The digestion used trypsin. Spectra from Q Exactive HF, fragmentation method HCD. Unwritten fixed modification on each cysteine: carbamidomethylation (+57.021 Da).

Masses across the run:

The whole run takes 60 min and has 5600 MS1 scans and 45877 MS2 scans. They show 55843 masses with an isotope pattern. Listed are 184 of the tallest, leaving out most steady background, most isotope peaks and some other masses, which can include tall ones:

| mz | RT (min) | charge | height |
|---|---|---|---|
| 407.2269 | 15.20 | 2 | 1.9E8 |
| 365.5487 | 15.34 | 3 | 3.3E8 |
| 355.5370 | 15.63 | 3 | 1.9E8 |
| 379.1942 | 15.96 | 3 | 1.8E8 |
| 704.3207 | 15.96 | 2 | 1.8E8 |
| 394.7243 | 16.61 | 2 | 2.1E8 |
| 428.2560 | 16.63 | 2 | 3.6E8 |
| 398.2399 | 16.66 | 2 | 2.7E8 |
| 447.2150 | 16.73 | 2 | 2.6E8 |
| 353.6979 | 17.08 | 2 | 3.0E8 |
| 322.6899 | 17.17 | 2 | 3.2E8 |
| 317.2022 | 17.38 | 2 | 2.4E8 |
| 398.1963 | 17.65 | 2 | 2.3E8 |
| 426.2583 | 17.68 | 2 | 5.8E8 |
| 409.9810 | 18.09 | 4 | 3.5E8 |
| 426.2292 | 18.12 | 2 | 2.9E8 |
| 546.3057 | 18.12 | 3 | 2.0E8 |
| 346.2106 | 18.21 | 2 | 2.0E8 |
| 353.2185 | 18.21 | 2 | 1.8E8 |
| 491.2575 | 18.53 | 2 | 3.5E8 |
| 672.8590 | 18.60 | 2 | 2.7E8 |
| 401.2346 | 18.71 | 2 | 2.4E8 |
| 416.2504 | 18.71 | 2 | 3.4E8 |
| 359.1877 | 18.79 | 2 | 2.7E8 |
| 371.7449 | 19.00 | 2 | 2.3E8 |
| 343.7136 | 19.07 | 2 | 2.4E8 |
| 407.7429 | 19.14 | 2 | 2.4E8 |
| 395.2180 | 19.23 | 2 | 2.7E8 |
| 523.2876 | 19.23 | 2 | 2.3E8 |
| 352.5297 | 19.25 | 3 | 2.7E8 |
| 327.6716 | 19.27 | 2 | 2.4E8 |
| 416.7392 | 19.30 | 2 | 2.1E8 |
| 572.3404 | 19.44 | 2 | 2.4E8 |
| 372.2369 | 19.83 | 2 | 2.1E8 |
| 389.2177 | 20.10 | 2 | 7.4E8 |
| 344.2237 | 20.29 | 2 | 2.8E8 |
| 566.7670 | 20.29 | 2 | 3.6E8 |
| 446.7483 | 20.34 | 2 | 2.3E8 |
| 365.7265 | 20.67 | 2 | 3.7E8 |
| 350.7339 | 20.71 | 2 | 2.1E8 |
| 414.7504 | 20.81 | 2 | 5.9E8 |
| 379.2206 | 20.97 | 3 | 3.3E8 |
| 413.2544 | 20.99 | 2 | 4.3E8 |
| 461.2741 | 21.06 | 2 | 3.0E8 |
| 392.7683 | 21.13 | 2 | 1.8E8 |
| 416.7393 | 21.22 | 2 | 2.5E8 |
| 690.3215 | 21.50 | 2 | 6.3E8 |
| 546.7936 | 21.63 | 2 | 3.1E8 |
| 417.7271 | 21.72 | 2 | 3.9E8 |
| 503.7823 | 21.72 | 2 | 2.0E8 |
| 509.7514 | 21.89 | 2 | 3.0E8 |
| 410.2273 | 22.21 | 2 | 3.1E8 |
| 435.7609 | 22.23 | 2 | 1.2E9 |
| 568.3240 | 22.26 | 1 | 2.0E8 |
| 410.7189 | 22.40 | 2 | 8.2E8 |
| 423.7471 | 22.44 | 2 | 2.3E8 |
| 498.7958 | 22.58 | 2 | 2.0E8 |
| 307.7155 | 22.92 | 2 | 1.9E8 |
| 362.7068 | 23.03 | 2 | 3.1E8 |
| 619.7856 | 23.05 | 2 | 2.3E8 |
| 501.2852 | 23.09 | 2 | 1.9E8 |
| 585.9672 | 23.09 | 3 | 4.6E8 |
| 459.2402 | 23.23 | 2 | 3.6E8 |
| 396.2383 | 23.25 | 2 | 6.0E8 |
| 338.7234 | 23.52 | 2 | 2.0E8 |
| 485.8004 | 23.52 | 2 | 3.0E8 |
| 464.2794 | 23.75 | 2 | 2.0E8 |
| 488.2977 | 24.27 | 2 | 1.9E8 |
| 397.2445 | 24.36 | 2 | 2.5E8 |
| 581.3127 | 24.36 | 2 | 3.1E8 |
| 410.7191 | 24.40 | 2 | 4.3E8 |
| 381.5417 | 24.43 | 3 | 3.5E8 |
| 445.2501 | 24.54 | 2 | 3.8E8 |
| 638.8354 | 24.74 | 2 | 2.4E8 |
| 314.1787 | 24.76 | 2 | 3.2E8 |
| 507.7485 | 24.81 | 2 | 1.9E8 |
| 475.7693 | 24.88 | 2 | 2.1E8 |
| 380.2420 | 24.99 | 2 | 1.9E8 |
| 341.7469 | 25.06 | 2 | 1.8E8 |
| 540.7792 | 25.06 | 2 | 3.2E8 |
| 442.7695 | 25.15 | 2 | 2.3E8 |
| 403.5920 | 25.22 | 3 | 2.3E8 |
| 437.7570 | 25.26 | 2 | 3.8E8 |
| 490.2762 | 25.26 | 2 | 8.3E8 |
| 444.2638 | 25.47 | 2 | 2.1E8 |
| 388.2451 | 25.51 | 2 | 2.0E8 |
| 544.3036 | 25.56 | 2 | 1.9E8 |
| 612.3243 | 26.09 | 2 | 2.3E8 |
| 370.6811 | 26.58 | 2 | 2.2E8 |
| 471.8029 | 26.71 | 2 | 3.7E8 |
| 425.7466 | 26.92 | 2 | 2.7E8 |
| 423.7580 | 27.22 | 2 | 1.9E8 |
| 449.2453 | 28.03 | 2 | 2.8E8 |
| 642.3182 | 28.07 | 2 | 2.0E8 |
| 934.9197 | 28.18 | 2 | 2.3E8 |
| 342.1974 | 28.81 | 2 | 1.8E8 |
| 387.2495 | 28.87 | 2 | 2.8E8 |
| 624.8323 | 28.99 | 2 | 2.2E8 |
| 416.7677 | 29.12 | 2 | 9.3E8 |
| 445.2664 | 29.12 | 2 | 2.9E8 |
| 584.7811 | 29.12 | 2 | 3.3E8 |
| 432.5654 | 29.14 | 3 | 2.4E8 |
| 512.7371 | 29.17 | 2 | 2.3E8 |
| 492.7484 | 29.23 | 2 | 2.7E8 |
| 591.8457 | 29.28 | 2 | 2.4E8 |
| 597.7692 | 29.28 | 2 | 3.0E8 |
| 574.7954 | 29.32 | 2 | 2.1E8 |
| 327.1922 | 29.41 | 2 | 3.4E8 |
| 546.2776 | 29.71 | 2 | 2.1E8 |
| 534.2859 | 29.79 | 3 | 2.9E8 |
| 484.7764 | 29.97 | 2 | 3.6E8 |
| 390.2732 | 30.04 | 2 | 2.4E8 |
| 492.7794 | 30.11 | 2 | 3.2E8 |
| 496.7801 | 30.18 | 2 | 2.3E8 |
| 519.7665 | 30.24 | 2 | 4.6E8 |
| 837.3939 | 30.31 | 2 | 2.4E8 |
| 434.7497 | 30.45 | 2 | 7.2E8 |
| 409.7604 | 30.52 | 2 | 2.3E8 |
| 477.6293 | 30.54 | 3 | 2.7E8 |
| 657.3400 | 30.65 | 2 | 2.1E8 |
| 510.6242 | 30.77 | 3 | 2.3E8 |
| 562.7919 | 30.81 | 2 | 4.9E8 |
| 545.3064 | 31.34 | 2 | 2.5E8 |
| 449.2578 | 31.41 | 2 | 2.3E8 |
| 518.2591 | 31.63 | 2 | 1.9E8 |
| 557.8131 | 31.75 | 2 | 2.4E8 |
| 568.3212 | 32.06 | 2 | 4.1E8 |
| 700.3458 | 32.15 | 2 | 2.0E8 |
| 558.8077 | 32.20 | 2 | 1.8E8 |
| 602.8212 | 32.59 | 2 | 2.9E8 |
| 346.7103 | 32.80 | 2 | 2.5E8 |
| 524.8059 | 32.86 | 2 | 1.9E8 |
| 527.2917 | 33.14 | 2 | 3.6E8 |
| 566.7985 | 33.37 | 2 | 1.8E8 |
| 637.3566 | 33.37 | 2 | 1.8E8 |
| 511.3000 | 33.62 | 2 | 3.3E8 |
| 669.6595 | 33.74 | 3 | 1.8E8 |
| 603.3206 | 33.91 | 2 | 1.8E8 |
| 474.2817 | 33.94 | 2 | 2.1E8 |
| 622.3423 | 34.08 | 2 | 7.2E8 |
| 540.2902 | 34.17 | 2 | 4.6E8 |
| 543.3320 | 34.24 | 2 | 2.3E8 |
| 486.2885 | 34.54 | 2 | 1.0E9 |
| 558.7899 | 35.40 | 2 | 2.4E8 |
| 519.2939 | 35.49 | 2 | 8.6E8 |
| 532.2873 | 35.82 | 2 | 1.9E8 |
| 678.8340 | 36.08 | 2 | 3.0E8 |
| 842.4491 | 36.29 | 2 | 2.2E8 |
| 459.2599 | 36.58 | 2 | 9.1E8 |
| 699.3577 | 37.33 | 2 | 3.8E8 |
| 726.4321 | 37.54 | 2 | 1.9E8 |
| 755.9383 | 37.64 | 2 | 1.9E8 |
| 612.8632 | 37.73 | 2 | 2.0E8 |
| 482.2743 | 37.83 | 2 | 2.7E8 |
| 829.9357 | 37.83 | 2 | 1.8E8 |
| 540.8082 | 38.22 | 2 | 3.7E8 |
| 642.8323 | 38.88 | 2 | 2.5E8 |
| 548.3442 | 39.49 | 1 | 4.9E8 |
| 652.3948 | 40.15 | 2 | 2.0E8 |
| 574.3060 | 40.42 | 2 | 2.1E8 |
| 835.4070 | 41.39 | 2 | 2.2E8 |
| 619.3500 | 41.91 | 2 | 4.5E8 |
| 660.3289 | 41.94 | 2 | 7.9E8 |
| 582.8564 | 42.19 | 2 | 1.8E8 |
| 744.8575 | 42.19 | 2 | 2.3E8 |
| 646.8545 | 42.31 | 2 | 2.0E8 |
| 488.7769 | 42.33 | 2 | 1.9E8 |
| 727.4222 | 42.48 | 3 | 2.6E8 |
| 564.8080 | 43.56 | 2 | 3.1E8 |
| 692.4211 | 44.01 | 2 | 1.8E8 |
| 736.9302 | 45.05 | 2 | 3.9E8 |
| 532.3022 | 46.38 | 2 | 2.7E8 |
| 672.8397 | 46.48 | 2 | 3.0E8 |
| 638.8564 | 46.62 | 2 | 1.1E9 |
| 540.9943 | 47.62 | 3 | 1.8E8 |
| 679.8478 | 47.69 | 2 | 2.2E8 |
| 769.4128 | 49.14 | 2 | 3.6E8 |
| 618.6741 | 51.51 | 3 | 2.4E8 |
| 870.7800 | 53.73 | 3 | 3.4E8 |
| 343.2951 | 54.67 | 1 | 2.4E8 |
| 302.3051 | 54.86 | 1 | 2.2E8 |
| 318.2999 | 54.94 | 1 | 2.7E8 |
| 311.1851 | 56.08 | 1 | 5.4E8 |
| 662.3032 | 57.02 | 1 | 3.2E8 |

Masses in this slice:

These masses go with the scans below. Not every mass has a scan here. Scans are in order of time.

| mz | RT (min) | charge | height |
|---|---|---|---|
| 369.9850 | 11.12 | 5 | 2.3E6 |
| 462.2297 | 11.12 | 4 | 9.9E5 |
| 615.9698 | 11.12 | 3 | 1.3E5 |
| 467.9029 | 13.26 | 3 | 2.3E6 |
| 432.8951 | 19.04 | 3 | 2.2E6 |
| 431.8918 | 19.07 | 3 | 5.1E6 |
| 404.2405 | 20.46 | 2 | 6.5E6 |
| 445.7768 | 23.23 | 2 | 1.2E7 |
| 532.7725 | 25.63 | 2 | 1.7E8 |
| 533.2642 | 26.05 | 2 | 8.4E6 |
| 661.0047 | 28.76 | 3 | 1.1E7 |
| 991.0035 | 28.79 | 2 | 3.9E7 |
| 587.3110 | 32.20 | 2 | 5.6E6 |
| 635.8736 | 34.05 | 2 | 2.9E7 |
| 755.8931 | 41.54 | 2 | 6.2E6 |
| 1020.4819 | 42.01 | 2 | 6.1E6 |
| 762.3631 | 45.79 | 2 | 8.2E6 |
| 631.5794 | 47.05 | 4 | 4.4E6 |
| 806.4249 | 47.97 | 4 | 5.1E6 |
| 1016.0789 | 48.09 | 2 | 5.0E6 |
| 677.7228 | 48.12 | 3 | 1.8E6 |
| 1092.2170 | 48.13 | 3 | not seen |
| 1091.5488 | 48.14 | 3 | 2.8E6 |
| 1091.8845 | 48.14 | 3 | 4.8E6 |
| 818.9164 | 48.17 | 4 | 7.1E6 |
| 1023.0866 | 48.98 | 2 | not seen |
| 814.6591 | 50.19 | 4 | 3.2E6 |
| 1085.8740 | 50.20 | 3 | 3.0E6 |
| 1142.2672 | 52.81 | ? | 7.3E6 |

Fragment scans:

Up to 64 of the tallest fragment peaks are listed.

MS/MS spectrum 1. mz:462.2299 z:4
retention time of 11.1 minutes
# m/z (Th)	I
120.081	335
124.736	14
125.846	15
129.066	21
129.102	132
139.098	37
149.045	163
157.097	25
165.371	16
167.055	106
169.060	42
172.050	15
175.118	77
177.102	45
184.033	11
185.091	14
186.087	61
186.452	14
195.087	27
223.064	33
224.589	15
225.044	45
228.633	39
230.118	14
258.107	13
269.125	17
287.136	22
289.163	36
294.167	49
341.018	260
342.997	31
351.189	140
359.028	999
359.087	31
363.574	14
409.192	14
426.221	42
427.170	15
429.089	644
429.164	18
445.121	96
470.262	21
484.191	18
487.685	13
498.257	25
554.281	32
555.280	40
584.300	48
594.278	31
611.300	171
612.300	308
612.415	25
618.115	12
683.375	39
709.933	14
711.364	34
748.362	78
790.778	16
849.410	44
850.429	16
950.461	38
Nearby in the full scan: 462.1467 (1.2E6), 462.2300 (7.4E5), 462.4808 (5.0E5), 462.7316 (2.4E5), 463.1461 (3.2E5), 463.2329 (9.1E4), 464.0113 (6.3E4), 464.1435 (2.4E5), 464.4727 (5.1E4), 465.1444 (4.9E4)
Peak identities: {"y1": 175.118, "y2": 289.163, "y3": 426.221, "y4": 554.281, "y5": 611.300, "y6": 748.362, "y7": 849.410, "y8": 950.461, "b2": 294.167, "b3": 351.189, "b4": 498.257, "b5": 555.280, "b6": 612.300, "b7": 711.364, "y3-17": 409.192, "y4-17(2+)": 269.125, "a4": 470.262, "a7": 683.375, "internal GQT": 287.136, "imm. F": 120.081}
Proposed peptide: RHGFGGVGQTTHGQHNR [0.99]

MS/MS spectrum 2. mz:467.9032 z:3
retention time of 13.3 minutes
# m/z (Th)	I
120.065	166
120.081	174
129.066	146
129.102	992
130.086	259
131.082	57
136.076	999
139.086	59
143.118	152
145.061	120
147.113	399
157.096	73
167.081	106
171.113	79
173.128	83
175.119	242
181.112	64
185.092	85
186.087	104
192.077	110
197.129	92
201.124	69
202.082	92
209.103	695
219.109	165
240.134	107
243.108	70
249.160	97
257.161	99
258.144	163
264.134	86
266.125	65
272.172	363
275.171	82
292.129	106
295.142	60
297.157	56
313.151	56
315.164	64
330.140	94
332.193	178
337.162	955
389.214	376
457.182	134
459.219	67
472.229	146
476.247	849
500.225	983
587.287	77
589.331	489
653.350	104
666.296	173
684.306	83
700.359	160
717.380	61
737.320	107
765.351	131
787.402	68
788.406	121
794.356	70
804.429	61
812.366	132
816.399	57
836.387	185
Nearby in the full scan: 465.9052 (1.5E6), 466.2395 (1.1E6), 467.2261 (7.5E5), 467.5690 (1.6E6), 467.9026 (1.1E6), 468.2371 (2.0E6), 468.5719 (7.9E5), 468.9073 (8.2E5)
Peak identities: {"y1": 147.113, "y2": 275.171, "y3": 332.193, "y4": 389.214, "y5": 476.247, "y6": 589.331, "y8": 804.429, "b2": 209.103, "b3": 337.162, "b4": 500.225, "b6": 684.306, "b7": 812.366, "y1-18": 129.102, "y1-17": 130.086, "y2-18": 257.161, "y2-17": 258.144, "y3-17": 315.164, "y5-17": 459.219, "y7-17": 700.359, "y8-17": 787.402, "b6-18": 666.296, "b7-18": 794.356, "a4": 472.229, "internal SG": 145.061, "internal PS-28": 157.096, "internal PS-18": 167.081, "internal LS-28": 173.128, "internal PS": 185.092, "internal GQ": 186.087, "internal LS": 201.124, "internal SGG": 202.082, "internal GGQ": 243.108, "internal QY-28": 264.134, "internal HQ": 266.125, "internal QY": 292.129, "internal PSQ-18": 295.142, "internal PSQ": 313.151, "internal SGGQ": 330.140, "imm. Y": 136.076, "y8-17 isotope": 788.406}
Proposed peptide: AHQYPSQLSGGQK with an M+1 precursor [0.99]

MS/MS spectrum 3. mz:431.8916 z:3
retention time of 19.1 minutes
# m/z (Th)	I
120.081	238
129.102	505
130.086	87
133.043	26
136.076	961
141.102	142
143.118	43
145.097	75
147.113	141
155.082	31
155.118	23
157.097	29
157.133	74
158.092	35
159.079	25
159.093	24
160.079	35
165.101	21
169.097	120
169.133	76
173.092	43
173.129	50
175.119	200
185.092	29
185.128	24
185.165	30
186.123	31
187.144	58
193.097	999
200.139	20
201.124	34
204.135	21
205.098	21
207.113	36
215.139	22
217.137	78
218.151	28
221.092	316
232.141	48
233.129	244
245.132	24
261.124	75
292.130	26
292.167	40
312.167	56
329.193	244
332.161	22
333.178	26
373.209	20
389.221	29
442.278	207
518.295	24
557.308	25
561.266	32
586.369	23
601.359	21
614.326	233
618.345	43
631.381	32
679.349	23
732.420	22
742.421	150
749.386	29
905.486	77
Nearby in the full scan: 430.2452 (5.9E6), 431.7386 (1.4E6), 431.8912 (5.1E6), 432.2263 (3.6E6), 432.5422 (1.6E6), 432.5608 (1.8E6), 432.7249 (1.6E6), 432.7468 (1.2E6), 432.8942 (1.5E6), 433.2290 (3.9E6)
Peak identities: {"y1": 175.119, "y2": 232.141, "y3": 329.193, "y3(2+)": 165.101, "y4": 442.278, "y5": 557.308, "y6": 614.326, "y7": 742.421, "y8": 905.486, "b2": 221.092, "b3": 292.130, "y1-17": 158.092, "y3-17": 312.167, "b6-17(2+)": 332.161, "a2": 193.097, "internal AP-28": 141.102, "internal PG": 155.082, "internal AP": 169.097, "internal KG": 186.123, "internal PY-28": 233.129, "internal PY": 261.124, "internal YK": 292.167, "internal PYK": 389.221, "internal PYKGD": 561.266, "imm. Y": 136.076}
Proposed peptide: GYAPYKGDIPGR [0.99]

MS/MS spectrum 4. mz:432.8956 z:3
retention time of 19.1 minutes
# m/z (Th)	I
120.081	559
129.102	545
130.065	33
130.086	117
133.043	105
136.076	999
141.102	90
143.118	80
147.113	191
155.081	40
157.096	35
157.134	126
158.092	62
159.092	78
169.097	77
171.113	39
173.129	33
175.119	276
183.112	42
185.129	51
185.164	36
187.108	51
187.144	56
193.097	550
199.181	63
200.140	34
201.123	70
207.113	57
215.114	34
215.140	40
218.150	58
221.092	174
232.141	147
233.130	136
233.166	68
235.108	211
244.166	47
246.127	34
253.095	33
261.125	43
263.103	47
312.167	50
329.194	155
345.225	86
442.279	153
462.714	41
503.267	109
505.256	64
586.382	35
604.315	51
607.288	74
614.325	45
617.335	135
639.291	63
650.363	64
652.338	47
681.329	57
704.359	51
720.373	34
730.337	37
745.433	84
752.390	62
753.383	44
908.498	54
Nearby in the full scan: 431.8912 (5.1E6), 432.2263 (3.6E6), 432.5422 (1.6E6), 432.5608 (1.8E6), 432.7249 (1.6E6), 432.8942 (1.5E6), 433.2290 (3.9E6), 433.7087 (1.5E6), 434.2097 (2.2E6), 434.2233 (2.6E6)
Peak identities: {"y1": 175.119, "y2": 232.141, "y3": 329.194, "y4": 442.279, "y6": 614.325, "b2": 221.092, "y1-17": 158.092, "y2-17": 215.114, "y3-17": 312.167, "a2": 193.097, "imm. Y": 136.076}
Proposed peptide: GYAPYKGDIPGR with an M+3 precursor [0.99]

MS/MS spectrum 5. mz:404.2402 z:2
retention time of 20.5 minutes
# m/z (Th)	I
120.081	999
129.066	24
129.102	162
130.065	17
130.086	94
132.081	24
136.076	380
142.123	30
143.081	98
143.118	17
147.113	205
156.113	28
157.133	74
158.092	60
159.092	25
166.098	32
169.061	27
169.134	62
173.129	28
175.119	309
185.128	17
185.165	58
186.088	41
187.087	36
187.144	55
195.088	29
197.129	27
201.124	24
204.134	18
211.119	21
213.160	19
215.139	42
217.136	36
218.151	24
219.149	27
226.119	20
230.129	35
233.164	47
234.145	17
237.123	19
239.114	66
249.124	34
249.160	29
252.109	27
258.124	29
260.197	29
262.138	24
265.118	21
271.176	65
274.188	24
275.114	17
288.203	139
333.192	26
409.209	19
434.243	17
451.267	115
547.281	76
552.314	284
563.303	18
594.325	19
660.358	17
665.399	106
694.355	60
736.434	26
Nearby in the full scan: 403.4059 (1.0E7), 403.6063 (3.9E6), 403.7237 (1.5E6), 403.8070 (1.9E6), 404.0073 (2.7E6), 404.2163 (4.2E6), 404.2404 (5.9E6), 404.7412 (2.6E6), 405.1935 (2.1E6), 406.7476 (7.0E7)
Peak identities: {"y1": 175.119, "y2": 288.203, "y3": 451.267, "y4": 552.314, "y5": 665.399, "y6": 736.434, "b2": 143.081, "y1-17": 158.092, "y2-17": 271.176, "y3-17": 434.243, "imm. Y": 136.076}
Proposed peptide: AAITYIR [0.65]; else AALTYIR [0.30]
The sequence fits with Ile and with Leu.

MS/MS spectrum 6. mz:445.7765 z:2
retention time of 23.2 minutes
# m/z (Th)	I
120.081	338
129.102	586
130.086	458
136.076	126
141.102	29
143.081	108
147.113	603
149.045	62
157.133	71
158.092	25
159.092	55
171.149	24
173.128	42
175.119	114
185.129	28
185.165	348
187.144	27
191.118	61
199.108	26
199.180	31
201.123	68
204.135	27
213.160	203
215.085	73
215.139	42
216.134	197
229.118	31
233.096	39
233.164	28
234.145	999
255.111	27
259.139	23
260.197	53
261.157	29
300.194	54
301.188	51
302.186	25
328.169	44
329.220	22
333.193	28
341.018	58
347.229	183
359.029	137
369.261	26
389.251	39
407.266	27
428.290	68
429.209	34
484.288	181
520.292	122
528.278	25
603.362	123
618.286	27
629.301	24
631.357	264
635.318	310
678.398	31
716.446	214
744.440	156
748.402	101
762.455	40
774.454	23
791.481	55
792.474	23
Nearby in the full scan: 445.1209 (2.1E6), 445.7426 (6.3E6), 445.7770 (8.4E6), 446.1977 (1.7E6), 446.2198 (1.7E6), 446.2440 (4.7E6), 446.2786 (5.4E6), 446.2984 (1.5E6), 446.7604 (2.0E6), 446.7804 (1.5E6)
Peak identities: {"y1": 147.113, "y2": 260.197, "y3": 407.266, "y5": 678.398, "y6": 791.481, "b2": 213.160, "b3": 369.261, "b4": 484.288, "b5": 631.357, "b6": 744.440, "y1-18": 129.102, "y1-17": 130.086, "y6-17": 774.454, "a2": 185.165, "a5": 603.362, "a6": 716.446, "imm. F": 120.081}
Proposed peptide: VLRDFLK [0.99]

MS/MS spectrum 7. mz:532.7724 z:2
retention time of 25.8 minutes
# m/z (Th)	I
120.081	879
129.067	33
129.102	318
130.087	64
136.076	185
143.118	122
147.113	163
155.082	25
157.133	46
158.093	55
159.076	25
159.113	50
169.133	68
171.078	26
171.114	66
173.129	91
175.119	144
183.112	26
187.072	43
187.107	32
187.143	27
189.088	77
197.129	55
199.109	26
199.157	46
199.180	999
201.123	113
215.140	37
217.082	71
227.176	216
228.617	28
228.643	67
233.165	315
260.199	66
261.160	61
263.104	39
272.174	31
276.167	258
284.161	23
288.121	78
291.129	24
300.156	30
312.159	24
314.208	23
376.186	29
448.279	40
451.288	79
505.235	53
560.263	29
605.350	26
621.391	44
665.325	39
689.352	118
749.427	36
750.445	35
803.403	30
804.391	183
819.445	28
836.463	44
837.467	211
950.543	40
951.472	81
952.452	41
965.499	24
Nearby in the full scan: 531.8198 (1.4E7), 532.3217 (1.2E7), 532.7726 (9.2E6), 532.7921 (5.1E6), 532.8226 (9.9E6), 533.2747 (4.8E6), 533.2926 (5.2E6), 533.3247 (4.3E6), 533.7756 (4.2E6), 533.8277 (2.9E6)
Peak identities: {"y1": 175.119, "y2": 276.167, "y4": 505.235, "y6": 689.352, "y7": 804.391, "y8": 951.472, "b2": 261.160, "b3": 376.186, "y1-17": 158.093, "a2": 233.165, "internal DAL": 300.156, "imm. F": 120.081}
Proposed peptide: IFDALNDTR [0.75]

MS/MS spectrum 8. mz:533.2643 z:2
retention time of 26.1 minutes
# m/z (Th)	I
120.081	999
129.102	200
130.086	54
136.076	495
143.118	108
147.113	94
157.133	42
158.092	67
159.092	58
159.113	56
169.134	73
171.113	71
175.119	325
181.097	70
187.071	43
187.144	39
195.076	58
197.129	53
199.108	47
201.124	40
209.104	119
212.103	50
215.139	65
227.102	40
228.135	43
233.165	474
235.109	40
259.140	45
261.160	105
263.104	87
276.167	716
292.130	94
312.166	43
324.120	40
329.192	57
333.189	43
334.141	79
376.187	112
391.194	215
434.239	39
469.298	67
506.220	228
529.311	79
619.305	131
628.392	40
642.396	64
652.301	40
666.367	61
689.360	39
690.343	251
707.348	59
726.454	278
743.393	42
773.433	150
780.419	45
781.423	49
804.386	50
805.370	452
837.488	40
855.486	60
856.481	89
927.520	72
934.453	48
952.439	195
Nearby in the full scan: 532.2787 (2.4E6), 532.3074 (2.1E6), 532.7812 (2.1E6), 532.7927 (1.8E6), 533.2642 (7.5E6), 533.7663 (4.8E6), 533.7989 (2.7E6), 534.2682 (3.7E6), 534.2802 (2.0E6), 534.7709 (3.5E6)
Peak identities: {"y1": 175.119, "y2": 276.167, "y3": 391.194, "y4": 506.220, "y5": 619.305, "y6": 690.343, "y7": 805.370, "y8": 952.439, "b2": 261.160, "b3": 376.187, "y1-17": 158.092, "y2-17": 259.140, "a2": 233.165, "internal DA": 187.071, "internal FD-28": 235.109, "internal FD": 263.104, "internal FDA": 334.141, "imm. F": 120.081}
Proposed peptide: IFDALN[Deamidated]DTR [0.99]

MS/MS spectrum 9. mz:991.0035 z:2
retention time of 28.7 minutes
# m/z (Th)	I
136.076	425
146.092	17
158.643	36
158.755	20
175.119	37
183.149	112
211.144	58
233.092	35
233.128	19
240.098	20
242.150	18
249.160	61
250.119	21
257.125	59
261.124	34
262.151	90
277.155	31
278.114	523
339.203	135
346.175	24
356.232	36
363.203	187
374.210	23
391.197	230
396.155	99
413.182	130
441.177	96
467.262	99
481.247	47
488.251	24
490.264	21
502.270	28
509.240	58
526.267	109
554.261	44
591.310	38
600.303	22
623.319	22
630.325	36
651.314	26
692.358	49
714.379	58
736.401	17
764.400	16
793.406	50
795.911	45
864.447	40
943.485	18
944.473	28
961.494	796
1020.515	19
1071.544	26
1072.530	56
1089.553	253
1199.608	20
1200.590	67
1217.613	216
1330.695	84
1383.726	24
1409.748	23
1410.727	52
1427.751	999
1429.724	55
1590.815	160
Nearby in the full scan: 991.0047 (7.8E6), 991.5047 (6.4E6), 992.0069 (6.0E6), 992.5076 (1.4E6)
Peak identities: {"y1": 175.119, "y2": 262.151, "y4": 490.264, "y5": 591.310, "y6": 692.358, "y7": 793.406, "y8": 864.447, "y9": 961.494, "y9(2+)": 481.247, "y10": 1089.553, "y11": 1217.613, "y12": 1330.695, "y13": 1427.751, "y13(2+)": 714.379, "y14(2+)": 795.911, "b3": 278.114, "b4": 391.197, "b5": 554.261, "b6": 651.314, "b7": 764.400, "b9": 1020.515, "b15": 1590.815, "y9-18": 943.485, "y9-17": 944.473, "y10-18": 1071.544, "y10-17": 1072.530, "y11-18": 1199.608, "y11-17": 1200.590, "y11-18(2+)": 600.303, "y13-18": 1409.748, "y13-17": 1410.727, "a3": 250.119, "a4": 363.203, "a5": 526.267, "a6": 623.319, "a7": 736.401, "internal PI-28": 183.149, "internal PI": 211.144, "internal YP-28": 233.128, "internal IQ": 242.150, "internal YI-28": 249.160, "internal QQ": 257.125, "internal YP": 261.124, "internal YI": 277.155, "internal PIQ": 339.203, "internal IYP": 374.210, "internal PIQQ": 467.262, "internal YPIQ": 502.270, "imm. Y": 136.076}
Proposed peptide: GGYIYPIQQPATTTVESR [0.99]

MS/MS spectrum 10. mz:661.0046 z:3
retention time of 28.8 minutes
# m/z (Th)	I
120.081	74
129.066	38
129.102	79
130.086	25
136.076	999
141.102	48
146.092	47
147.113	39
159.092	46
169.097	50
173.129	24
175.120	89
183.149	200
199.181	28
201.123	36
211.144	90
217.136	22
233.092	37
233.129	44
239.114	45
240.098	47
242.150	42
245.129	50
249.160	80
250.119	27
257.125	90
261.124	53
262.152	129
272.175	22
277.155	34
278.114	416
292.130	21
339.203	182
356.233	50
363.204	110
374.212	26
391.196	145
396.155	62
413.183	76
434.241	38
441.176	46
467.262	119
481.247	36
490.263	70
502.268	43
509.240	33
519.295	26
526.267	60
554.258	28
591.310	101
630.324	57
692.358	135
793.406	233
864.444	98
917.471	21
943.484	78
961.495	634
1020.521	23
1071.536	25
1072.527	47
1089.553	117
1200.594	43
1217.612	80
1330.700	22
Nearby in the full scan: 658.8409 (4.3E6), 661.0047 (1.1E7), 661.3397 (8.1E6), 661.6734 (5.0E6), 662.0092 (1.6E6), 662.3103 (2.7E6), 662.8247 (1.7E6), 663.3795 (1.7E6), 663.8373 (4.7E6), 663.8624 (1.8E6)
The same neutral mass as scan 9, in a different charge state and at about the same time. Recurring here: scan 9's y6, y7, y8, y9, y9(2+), y10, y11 and y12.
Peak identities: {"y1": 175.120, "y2": 262.152, "y4": 490.263, "y5": 591.310, "y6": 692.358, "y7": 793.406, "y8": 864.444, "y9": 961.495, "y9(2+)": 481.247, "y10": 1089.553, "y11": 1217.612, "y12": 1330.700, "b3": 278.114, "b4": 391.196, "b5": 554.258, "b9": 1020.521, "y9-18": 943.484, "y10-18": 1071.536, "y10-17": 1072.527, "y11-17": 1200.594, "a3": 250.119, "a4": 363.204, "a5": 526.267, "internal PA-28": 141.102, "internal PA": 169.097, "internal TV-28": 173.129, "internal PI-28": 183.149, "internal TV": 201.123, "internal PI": 211.144, "internal YP-28": 233.129, "internal IQ": 242.150, "internal YI-28": 249.160, "internal QQ": 257.125, "internal YP": 261.124, "internal YI": 277.155, "internal PIQ": 339.203, "internal PIQQ": 467.262, "internal YPIQ": 502.268, "imm. Y": 136.076}
Proposed peptide: GGYIYPIQQPATTTVESR [0.99]

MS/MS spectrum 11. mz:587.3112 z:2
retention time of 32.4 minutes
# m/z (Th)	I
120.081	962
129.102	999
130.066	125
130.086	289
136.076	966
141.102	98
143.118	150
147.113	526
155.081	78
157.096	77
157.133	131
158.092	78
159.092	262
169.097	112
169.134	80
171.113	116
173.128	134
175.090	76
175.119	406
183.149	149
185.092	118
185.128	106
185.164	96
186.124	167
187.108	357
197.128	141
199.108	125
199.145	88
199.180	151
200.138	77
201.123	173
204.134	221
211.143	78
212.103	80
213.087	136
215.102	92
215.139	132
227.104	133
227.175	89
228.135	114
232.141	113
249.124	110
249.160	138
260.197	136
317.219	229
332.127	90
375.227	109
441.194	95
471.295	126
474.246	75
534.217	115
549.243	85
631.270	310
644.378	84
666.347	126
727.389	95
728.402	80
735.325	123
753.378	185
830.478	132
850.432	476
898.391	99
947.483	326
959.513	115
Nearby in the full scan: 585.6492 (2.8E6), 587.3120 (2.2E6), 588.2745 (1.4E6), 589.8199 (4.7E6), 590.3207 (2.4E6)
Peak identities: {"y1": 147.113, "y2": 204.134, "y3": 317.219, "y6": 666.347, "y7": 753.378, "y8": 850.432, "y9": 947.483, "y9(2+)": 474.246, "y1-18": 129.102, "y1-17": 130.086, "y2-18": 186.124, "y2-17": 187.108, "a2": 199.145, "internal PSYAD": 534.217, "internal PPSYAD": 631.270, "imm. Y": 136.076}
Proposed peptide: [Acetyl]-AIPPSYADLGK [0.99]

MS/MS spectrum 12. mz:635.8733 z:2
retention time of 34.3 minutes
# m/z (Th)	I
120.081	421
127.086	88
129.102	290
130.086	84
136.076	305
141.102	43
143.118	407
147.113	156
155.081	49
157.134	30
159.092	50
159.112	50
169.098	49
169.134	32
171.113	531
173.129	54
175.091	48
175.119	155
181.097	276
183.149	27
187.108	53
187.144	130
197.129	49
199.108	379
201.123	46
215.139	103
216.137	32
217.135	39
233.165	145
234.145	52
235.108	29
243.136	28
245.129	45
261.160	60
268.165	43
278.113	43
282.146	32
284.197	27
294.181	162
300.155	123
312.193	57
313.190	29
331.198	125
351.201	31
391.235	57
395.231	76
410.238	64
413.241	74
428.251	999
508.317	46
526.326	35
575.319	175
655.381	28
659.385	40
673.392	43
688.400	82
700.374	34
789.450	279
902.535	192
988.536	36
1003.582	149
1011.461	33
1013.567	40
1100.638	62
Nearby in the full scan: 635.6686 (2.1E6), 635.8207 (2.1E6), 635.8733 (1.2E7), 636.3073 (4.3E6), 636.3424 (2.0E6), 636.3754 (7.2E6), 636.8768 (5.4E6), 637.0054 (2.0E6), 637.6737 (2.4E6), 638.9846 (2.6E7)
Peak identities: {"y1": 147.113, "y2": 234.145, "y3": 331.198, "y4": 428.251, "y5": 575.319, "y6": 688.400, "y7": 789.450, "y7(2+)": 395.231, "y8": 902.535, "y9": 1003.582, "y10": 1100.638, "b2": 171.113, "b3": 268.165, "y1-18": 129.102, "y1-17": 130.086, "y2-18": 216.137, "y3-18": 313.190, "y4-18": 410.238, "b4-18": 351.201, "a2": 143.118, "internal AP-28": 141.102, "internal AP": 169.098, "internal PT-18": 181.097, "internal TI-28": 187.144, "internal TI-18": 197.129, "internal PT": 199.108, "internal TI": 215.139, "internal FP-28": 217.135, "internal LF-28": 233.165, "internal FP": 245.129, "internal LF": 261.160, "internal PPS": 282.146, "internal PTI-18": 294.181, "internal PTI": 312.193, "internal PTIT": 413.241, "internal PTITL": 526.326, "internal PTITLF": 673.392, "imm. F": 120.081}
Proposed peptide: VAPTITLFPPSK [0.99]

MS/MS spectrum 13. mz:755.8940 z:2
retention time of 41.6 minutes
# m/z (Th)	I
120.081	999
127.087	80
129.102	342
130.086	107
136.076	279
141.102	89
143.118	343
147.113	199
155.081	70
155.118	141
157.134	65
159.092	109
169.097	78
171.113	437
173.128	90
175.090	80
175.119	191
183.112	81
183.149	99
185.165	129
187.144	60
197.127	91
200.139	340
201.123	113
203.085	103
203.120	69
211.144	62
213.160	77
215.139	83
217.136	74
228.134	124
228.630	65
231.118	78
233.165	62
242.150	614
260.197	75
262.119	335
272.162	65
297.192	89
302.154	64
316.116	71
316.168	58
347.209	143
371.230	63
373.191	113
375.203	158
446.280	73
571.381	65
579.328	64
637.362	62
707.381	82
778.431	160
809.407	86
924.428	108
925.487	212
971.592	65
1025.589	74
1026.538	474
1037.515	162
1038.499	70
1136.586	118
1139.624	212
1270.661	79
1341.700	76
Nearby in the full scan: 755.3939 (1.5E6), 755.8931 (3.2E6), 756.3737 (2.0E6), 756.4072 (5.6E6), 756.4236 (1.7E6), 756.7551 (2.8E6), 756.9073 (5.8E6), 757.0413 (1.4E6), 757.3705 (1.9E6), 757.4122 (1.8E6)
Peak identities: {"y1": 147.113, "y2": 260.197, "y5": 637.362, "y7": 809.407, "y8": 924.428, "y9": 1037.515, "y10": 1136.586, "b3": 262.119, "b4": 375.203, "y1-18": 129.102, "y1-17": 130.086, "y3-18": 371.230, "a4": 347.209, "imm. F": 120.081}
Proposed peptide: GGFIVLDGDTFELK [0.99]

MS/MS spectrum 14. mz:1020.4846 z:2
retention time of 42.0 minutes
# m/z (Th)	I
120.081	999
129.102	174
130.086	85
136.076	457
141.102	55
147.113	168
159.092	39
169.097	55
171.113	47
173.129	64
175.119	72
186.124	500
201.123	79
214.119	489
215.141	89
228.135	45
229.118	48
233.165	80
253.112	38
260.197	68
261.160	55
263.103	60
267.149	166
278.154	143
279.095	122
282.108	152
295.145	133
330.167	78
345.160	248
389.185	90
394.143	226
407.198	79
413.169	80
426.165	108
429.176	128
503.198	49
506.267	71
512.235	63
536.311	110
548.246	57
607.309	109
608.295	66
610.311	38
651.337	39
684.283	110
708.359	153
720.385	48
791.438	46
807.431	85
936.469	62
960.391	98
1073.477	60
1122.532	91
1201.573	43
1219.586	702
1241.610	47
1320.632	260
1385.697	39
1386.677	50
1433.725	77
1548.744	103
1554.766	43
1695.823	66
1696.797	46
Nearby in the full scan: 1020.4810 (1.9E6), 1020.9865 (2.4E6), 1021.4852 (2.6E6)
Peak identities: {"y1": 147.113, "y2": 260.197, "y4": 536.311, "y5": 651.337, "y6": 708.359, "y7": 807.431, "y8": 936.469, "y10": 1122.532, "y11": 1219.586, "y12": 1320.632, "y13": 1433.725, "y14": 1548.744, "y15": 1695.823, "b2": 214.119, "b3": 345.160, "y1-18": 129.102, "y1-17": 130.086, "y11-18": 1201.573, "a2": 186.124, "internal DI-28": 201.123, "internal IT": 215.141, "internal DI": 229.118, "internal FD": 263.103, "internal DIT": 330.167, "internal MFD": 394.143, "internal PGEE": 413.169, "internal PGEEV": 512.235, "imm. F": 120.081}
Proposed peptide: NVMFDITPGEEVGDFEIK [0.99]

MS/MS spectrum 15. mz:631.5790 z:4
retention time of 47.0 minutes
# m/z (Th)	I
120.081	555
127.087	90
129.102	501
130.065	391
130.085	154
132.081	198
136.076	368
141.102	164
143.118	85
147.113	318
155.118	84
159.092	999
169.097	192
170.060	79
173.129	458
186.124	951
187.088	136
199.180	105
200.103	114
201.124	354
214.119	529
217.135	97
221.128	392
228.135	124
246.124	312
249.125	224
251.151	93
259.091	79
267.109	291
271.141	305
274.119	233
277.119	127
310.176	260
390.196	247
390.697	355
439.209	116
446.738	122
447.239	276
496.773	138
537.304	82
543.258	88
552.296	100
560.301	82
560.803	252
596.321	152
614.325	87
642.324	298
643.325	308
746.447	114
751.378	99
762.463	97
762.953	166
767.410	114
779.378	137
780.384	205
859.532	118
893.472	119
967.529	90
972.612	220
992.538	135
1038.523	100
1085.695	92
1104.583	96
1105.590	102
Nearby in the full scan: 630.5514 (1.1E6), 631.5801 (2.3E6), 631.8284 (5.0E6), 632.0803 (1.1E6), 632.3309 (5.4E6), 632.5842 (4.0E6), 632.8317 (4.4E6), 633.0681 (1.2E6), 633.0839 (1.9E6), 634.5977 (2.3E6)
Peak identities: {"y1": 147.113, "y2": 310.176, "y4": 537.304, "y6": 767.410, "y8": 967.529, "y9": 1104.583, "b2": 201.124, "y1-18": 129.102, "y1-17": 130.085, "a2": 173.129, "imm. F": 120.081, "imm. Y": 136.076, "imm. W": 159.092, "y9 isotope": 1105.590}
Proposed peptide: LSWTFEEVDAKLHSIMVNIYK [0.90]

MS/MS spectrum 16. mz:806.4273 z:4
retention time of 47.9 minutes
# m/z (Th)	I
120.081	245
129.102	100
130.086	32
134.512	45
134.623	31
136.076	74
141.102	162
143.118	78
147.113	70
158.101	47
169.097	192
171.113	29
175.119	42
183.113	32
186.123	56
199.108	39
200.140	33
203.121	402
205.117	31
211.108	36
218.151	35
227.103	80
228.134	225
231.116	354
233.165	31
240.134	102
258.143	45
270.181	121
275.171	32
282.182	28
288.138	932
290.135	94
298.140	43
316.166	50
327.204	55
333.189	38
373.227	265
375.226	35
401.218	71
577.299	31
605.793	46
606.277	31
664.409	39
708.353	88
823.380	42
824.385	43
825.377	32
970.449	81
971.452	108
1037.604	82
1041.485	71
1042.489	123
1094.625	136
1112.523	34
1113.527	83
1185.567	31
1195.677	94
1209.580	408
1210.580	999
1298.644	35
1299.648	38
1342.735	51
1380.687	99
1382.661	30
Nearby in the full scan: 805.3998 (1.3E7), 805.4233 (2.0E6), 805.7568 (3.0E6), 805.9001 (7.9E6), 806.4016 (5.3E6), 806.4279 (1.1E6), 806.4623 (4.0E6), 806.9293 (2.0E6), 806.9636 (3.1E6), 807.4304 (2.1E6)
Peak identities: {"y1": 147.113, "y2": 275.171, "b2": 169.097, "b3": 298.140, "y1-18": 129.102, "y1-17": 130.086, "y2-17": 258.143, "a2": 141.102, "imm. F": 120.081}
Proposed peptide: APELLFRPDLIGEECEGLHEVLVFAIQK [0.60]
Looks chimeric with: MVGLPAAFDMMLTGR (2+), giving y1 175.119, b2 231.116, b3 288.138, y3 333.189, b4 401.218, y6 708.353, y7 823.380, y8 970.449, y9 1041.485, y10 1112.523, y11 1209.580

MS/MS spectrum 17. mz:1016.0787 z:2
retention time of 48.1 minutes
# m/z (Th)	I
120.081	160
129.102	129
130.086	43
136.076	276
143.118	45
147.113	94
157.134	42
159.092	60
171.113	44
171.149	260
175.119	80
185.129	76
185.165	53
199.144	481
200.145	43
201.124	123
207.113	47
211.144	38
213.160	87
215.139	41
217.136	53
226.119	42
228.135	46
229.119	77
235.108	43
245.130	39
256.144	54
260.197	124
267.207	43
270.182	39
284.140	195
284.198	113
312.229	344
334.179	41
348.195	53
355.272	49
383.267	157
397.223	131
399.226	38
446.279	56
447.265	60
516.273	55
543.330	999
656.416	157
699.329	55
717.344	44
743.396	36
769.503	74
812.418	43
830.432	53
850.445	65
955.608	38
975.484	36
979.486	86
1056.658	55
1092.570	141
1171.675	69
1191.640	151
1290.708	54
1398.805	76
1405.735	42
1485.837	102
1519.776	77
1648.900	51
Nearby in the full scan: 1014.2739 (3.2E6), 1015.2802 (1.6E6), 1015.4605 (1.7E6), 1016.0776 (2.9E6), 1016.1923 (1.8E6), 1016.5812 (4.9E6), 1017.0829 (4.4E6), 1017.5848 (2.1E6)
Peak identities: {"y1": 147.113, "y2": 260.197, "y3": 446.279, "y4": 543.330, "y5": 656.416, "y6": 769.503, "y8": 955.608, "y9": 1056.658, "y10": 1171.675, "y13": 1398.805, "y14": 1485.837, "y15": 1648.900, "b2": 199.144, "b3": 312.229, "b4": 383.267, "y1-18": 129.102, "y1-17": 130.086, "a2": 171.149, "a4": 355.272, "internal GL-28": 143.118, "internal LA-28": 157.134, "internal GL": 171.113, "internal LA": 185.129, "internal VL-28": 185.165, "internal LD-28": 201.124, "internal AY-28": 207.113, "internal IP": 211.144, "internal VL": 213.160, "internal GGL": 228.135, "internal LD": 229.119, "internal AY": 235.108, "internal PW-28": 256.144, "internal PW": 284.140, "internal VLA": 284.198, "internal LAY": 348.195, "internal IPW": 397.223, "internal VLAY": 447.265, "imm. Y": 136.076, "imm. W": 159.092}
Proposed peptide: VVLAYSGGLDTSVIIPWLK [0.99]

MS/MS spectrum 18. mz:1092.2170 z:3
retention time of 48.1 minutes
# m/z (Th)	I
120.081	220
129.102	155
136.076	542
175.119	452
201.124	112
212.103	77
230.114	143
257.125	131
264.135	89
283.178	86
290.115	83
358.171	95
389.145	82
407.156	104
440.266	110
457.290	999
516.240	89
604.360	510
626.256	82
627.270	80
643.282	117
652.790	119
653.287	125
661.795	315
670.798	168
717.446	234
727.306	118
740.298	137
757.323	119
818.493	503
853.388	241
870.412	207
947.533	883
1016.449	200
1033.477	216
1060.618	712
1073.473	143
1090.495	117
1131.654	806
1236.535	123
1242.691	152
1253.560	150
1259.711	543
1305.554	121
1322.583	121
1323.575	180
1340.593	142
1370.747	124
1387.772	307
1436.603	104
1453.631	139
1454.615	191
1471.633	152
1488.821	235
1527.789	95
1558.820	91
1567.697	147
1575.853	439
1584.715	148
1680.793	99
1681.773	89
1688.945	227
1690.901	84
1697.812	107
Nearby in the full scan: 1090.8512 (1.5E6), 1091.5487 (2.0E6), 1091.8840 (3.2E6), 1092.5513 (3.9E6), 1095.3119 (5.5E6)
Peak identities: {"y1": 175.119, "y4": 457.290, "y5": 604.360, "y6": 717.446, "y7": 818.493, "y8": 947.533, "y9": 1060.618, "y10": 1131.654, "y11": 1259.711, "y12": 1387.772, "y13": 1488.821, "y14": 1575.853, "y15": 1688.945, "b3": 407.156, "b5": 643.282, "b6": 757.323, "b7": 870.412, "b8": 1033.477, "b9": 1090.495, "b10": 1253.560, "b11": 1340.593, "b11(2+)": 670.798, "b12": 1471.633, "b13": 1584.715, "b14": 1697.812, "y4-17": 440.266, "y11-17": 1242.691, "y12-17": 1370.747, "y14-17": 1558.820, "b3-18": 389.145, "b5-17": 626.256, "b6-17": 740.298, "b7-17": 853.388, "b8-17": 1016.449, "b9-17": 1073.473, "b10-17": 1236.535, "b11-18": 1322.583, "b11-17": 1323.575, "b11-18(2+)": 661.795, "b12-18": 1453.631, "b12-17": 1454.615, "b13-17": 1567.697, "a2": 264.135, "internal LS": 201.124, "internal TQ-18": 212.103, "internal TQ": 230.114, "internal QQ": 257.125, "internal PGK": 283.178, "internal TQQ": 358.171, "imm. F": 120.081, "imm. Y": 136.076}
Proposed peptide: QYDVHNLYGYSMILSTQQAIETLFPGKR with an M+2 precursor [0.99]

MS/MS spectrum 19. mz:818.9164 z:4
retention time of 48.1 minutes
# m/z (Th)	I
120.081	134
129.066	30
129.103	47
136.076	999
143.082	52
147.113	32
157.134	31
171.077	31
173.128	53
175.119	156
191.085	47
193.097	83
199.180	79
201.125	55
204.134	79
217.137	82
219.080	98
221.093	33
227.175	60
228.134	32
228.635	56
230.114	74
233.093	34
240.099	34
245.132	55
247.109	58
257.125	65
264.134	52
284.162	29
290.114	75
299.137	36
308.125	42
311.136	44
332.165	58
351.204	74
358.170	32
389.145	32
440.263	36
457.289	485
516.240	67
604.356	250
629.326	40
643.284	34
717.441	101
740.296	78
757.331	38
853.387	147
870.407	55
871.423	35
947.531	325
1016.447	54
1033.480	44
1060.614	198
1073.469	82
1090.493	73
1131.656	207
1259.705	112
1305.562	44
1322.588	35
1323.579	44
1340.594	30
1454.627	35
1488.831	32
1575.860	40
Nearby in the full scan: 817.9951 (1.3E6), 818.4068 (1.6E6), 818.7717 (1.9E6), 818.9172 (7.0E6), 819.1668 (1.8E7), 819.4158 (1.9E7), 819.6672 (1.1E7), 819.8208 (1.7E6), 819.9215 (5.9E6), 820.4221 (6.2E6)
Peak identities: {"y1": 175.119, "y4": 457.289, "y5": 604.356, "y6": 717.441, "y8": 947.531, "y9": 1060.614, "y10": 1131.656, "y11": 1259.705, "y13": 1488.831, "y14": 1575.860, "b5": 643.284, "b6": 757.331, "b7": 870.407, "b8": 1033.480, "b9": 1090.493, "b11": 1340.594, "y4-17": 440.263, "b3-18": 389.145, "b6-17": 740.296, "b7-17": 853.387, "b8-17": 1016.447, "b9-17": 1073.469, "b11-18": 1322.588, "b11-17": 1323.579, "a2": 264.134, "internal LS-28": 173.128, "internal SM-28": 191.085, "internal YG-28": 193.097, "internal IL-28": 199.180, "internal LS": 201.125, "internal MI-28": 217.137, "internal SM": 219.080, "internal YG": 221.093, "internal IL": 227.175, "internal NL": 228.134, "internal TQ": 230.114, "internal MI": 245.132, "internal QQ": 257.125, "internal GYS-18": 290.114, "internal GYS": 308.125, "internal SMI": 332.165, "internal TQQ": 358.170, "imm. F": 120.081, "imm. Y": 136.076}
Proposed peptide: QYDVHNLYGYSMILSTQQAIETLFPGKR [0.99]

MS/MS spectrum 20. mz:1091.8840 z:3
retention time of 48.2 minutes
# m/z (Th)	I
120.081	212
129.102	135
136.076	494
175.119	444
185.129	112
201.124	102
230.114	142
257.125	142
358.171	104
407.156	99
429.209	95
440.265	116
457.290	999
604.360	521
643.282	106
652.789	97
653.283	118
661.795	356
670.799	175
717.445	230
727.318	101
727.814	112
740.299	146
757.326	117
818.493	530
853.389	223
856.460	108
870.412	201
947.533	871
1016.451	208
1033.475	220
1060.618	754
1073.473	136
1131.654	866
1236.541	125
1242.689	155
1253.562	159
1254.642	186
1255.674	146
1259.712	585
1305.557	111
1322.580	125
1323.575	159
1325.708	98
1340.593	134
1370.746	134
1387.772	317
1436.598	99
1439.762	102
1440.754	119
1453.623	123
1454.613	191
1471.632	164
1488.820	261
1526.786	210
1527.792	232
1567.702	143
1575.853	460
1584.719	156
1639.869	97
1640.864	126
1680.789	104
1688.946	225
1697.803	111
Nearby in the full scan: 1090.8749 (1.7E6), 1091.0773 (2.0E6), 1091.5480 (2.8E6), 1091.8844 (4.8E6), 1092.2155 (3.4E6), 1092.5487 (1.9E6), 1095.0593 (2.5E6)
Peak identities: {"y1": 175.119, "y4": 457.290, "y5": 604.360, "y6": 717.445, "y7": 818.493, "y8": 947.533, "y9": 1060.618, "y10": 1131.654, "y11": 1259.712, "y12": 1387.772, "y13": 1488.820, "y14": 1575.853, "y15": 1688.946, "b3": 407.156, "b5": 643.282, "b6": 757.326, "b7": 870.412, "b8": 1033.475, "b10": 1253.562, "b11": 1340.593, "b11(2+)": 670.799, "b12": 1471.632, "b13": 1584.719, "b14": 1697.803, "y4-17": 440.265, "y11-17": 1242.689, "y12-17": 1370.746, "b6-17": 740.299, "b7-17": 853.389, "b8-17": 1016.451, "b9-17": 1073.473, "b10-17": 1236.541, "b11-18": 1322.580, "b11-17": 1323.575, "b11-18(2+)": 661.795, "b12-18": 1453.623, "b12-17": 1454.613, "b12-18(2+)": 727.318, "b12-17(2+)": 727.814, "b13-17": 1567.702, "b14-17": 1680.789, "internal AI": 185.129, "internal LS": 201.124, "internal TQ": 230.114, "internal QQ": 257.125, "internal TQQ": 358.171, "internal TQQA": 429.209, "imm. F": 120.081, "imm. Y": 136.076}
Proposed peptide: QYDVHNLYGYSMILSTQQAIETLFPGKR with an M+1 precursor [0.99]

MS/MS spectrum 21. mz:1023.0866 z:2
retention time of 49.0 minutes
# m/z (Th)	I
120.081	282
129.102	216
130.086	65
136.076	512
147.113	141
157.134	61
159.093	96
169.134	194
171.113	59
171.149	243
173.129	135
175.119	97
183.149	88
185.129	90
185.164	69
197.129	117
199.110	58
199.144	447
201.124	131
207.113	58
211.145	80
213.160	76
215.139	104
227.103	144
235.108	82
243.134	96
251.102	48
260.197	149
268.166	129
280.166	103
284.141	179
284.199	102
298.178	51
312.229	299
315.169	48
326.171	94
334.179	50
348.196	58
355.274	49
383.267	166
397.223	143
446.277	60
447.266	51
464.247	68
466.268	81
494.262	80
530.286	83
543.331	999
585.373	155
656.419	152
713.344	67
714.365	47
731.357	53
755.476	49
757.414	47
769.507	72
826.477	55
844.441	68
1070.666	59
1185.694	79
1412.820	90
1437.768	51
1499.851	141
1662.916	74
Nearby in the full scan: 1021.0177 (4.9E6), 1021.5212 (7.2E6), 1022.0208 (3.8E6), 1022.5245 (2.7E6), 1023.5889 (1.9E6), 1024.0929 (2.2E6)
Peak identities: no assignments
Proposed peptide: not identified

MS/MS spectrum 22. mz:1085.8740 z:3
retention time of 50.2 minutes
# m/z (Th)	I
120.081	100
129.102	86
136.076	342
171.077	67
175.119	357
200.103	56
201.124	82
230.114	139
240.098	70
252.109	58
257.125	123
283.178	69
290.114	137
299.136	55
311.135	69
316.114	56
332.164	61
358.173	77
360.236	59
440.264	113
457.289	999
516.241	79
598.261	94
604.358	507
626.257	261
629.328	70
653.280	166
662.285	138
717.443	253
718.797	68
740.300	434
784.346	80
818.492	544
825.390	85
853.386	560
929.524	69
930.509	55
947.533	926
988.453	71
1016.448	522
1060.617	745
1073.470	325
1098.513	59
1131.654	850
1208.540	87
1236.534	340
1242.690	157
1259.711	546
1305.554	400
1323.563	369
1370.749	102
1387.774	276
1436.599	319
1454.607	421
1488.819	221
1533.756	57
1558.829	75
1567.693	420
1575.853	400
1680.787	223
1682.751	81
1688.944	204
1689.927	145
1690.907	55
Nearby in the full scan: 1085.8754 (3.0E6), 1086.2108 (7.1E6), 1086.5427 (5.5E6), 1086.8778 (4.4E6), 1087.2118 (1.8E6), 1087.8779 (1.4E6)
Relative to scan 19, the neutral mass is about 17.04 Da lighter. Shared peaks include that scan's y5, y6, y8, y9, y10, y11, y13 and y14. Moved by the same mass: scan 19's b5 to 626.257, b6 to 740.300, b7 to 853.386, b8 to 1016.448, b9 to 1073.470.
Peak identities: {"y1": 175.119, "y3": 360.236, "y4": 457.289, "y5": 604.358, "y6": 717.443, "y7": 818.492, "y8": 947.533, "y9": 1060.617, "y10": 1131.654, "y11": 1259.711, "y12": 1387.774, "y13": 1488.819, "y14": 1575.853, "y15": 1688.944, "b5": 626.257, "b6": 740.300, "b7": 853.386, "b8": 1016.448, "b9": 1073.470, "b10": 1236.534, "b11": 1323.563, "b11(2+)": 662.285, "b12": 1454.607, "b13": 1567.693, "b13(2+)": 784.346, "b14": 1680.787, "b19(2+)": 1098.513, "y4-17": 440.264, "y8-18": 929.524, "y8-17": 930.509, "y11-17": 1242.690, "y12-17": 1370.749, "y14-17": 1558.829, "b11-18": 1305.554, "b11-18(2+)": 653.280, "b12-18": 1436.599, "b12-18(2+)": 718.797, "a5": 598.261, "a7": 825.390, "a8": 988.453, "a10": 1208.540, "internal QA": 200.103, "internal LS": 201.124, "internal TQ": 230.114, "internal HN": 252.109, "internal QQ": 257.125, "internal PGK": 283.178, "internal SMI": 332.164, "internal TQQ": 358.173, "imm. F": 120.081, "imm. Y": 136.076}
Proposed peptide: [Gln->pyro-Glu]-QYDVHNLYGYSMILSTQQAIETLFPGKR [0.99]

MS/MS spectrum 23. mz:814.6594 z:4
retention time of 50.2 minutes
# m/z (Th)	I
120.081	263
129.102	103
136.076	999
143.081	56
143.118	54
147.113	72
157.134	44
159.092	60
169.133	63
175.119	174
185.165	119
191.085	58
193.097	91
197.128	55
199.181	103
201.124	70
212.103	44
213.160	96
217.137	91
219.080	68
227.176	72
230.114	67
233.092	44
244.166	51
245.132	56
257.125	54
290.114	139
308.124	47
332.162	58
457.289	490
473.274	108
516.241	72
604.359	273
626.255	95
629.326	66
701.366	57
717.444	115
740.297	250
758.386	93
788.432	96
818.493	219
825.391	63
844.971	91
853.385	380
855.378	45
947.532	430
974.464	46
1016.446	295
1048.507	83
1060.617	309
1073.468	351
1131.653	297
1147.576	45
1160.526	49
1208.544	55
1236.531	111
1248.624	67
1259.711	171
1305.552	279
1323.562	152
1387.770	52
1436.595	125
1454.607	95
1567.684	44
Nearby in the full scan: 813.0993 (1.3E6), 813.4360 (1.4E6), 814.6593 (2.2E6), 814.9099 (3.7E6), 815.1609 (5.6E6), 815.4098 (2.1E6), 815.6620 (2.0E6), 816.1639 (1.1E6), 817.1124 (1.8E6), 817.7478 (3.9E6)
The same neutral mass as scan 22, in a different charge state and at about the same time. Shared peaks include scan 22's y5, y6, y7, y8, y9, y10, y11 and y12.
Peak identities: {"y1": 175.119, "y4": 457.289, "y5": 604.359, "y6": 717.444, "y7": 818.493, "y8": 947.532, "y9": 1060.617, "y10": 1131.653, "y11": 1259.711, "y12": 1387.770, "y14(2+)": 788.432, "y15(2+)": 844.971, "b5": 626.255, "b6": 740.297, "b7": 853.385, "b8": 1016.446, "b9": 1073.468, "b10": 1236.531, "b11": 1323.562, "b12": 1454.607, "b13": 1567.684, "b11-18": 1305.552, "b12-18": 1436.595, "a7": 825.391, "a10": 1208.544, "internal SM-28": 191.085, "internal IL-28": 199.181, "internal LS": 201.124, "internal TQ-18": 212.103, "internal MI-28": 217.137, "internal SM": 219.080, "internal IL": 227.176, "internal TQ": 230.114, "internal MI": 245.132, "internal QQ": 257.125, "internal GYS-18": 290.114, "internal GYS": 308.124, "internal SMI": 332.162, "imm. F": 120.081, "imm. Y": 136.076}
Proposed peptide: [Gln->pyro-Glu]-QYDVHNLYGYSMILSTQQAIETLFPGKR [0.99]

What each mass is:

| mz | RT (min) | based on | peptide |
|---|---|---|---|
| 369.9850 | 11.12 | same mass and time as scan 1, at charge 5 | RHGFGGVGQTTHGQHNR |
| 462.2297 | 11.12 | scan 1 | RHGFGGVGQTTHGQHNR |
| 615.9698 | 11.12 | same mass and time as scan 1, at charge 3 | RHGFGGVGQTTHGQHNR |
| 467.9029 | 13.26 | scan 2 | AHQYPSQLSGGQK with an M+1 precursor |
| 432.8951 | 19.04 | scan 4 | GYAPYKGDIPGR with an M+3 precursor |
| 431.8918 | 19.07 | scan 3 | GYAPYKGDIPGR |
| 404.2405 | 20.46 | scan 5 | AAITYIR (I or L uncertain) |
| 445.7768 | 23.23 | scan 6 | VLRDFLK |
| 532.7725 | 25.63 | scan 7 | IFDALNDTR (uncertain) |
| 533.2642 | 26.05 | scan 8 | IFDALN[Deamidated]DTR |
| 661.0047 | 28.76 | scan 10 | GGYIYPIQQPATTTVESR |
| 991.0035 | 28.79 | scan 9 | GGYIYPIQQPATTTVESR |
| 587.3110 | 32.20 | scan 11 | [Acetyl]-AIPPSYADLGK |
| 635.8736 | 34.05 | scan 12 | VAPTITLFPPSK |
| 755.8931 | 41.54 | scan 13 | GGFIVLDGDTFELK |
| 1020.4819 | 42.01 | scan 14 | NVMFDITPGEEVGDFEIK |
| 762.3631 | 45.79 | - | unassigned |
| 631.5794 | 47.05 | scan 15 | LSWTFEEVDAKLHSIMVNIYK |
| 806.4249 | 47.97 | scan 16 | APELLFRPDLIGEECEGLHEVLVFAIQK (uncertain) |
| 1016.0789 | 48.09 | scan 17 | VVLAYSGGLDTSVIIPWLK |
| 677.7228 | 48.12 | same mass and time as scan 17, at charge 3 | VVLAYSGGLDTSVIIPWLK |
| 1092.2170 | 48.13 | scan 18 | QYDVHNLYGYSMILSTQQAIETLFPGKR with an M+2 precursor |
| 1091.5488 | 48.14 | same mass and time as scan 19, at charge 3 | QYDVHNLYGYSMILSTQQAIETLFPGKR |
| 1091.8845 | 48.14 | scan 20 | QYDVHNLYGYSMILSTQQAIETLFPGKR with an M+1 precursor |
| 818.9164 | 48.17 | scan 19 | QYDVHNLYGYSMILSTQQAIETLFPGKR |
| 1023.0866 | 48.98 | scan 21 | unassigned |
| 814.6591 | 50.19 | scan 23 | [Gln->pyro-Glu]-QYDVHNLYGYSMILSTQQAIETLFPGKR |
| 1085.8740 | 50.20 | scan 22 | [Gln->pyro-Glu]-QYDVHNLYGYSMILSTQQAIETLFPGKR |
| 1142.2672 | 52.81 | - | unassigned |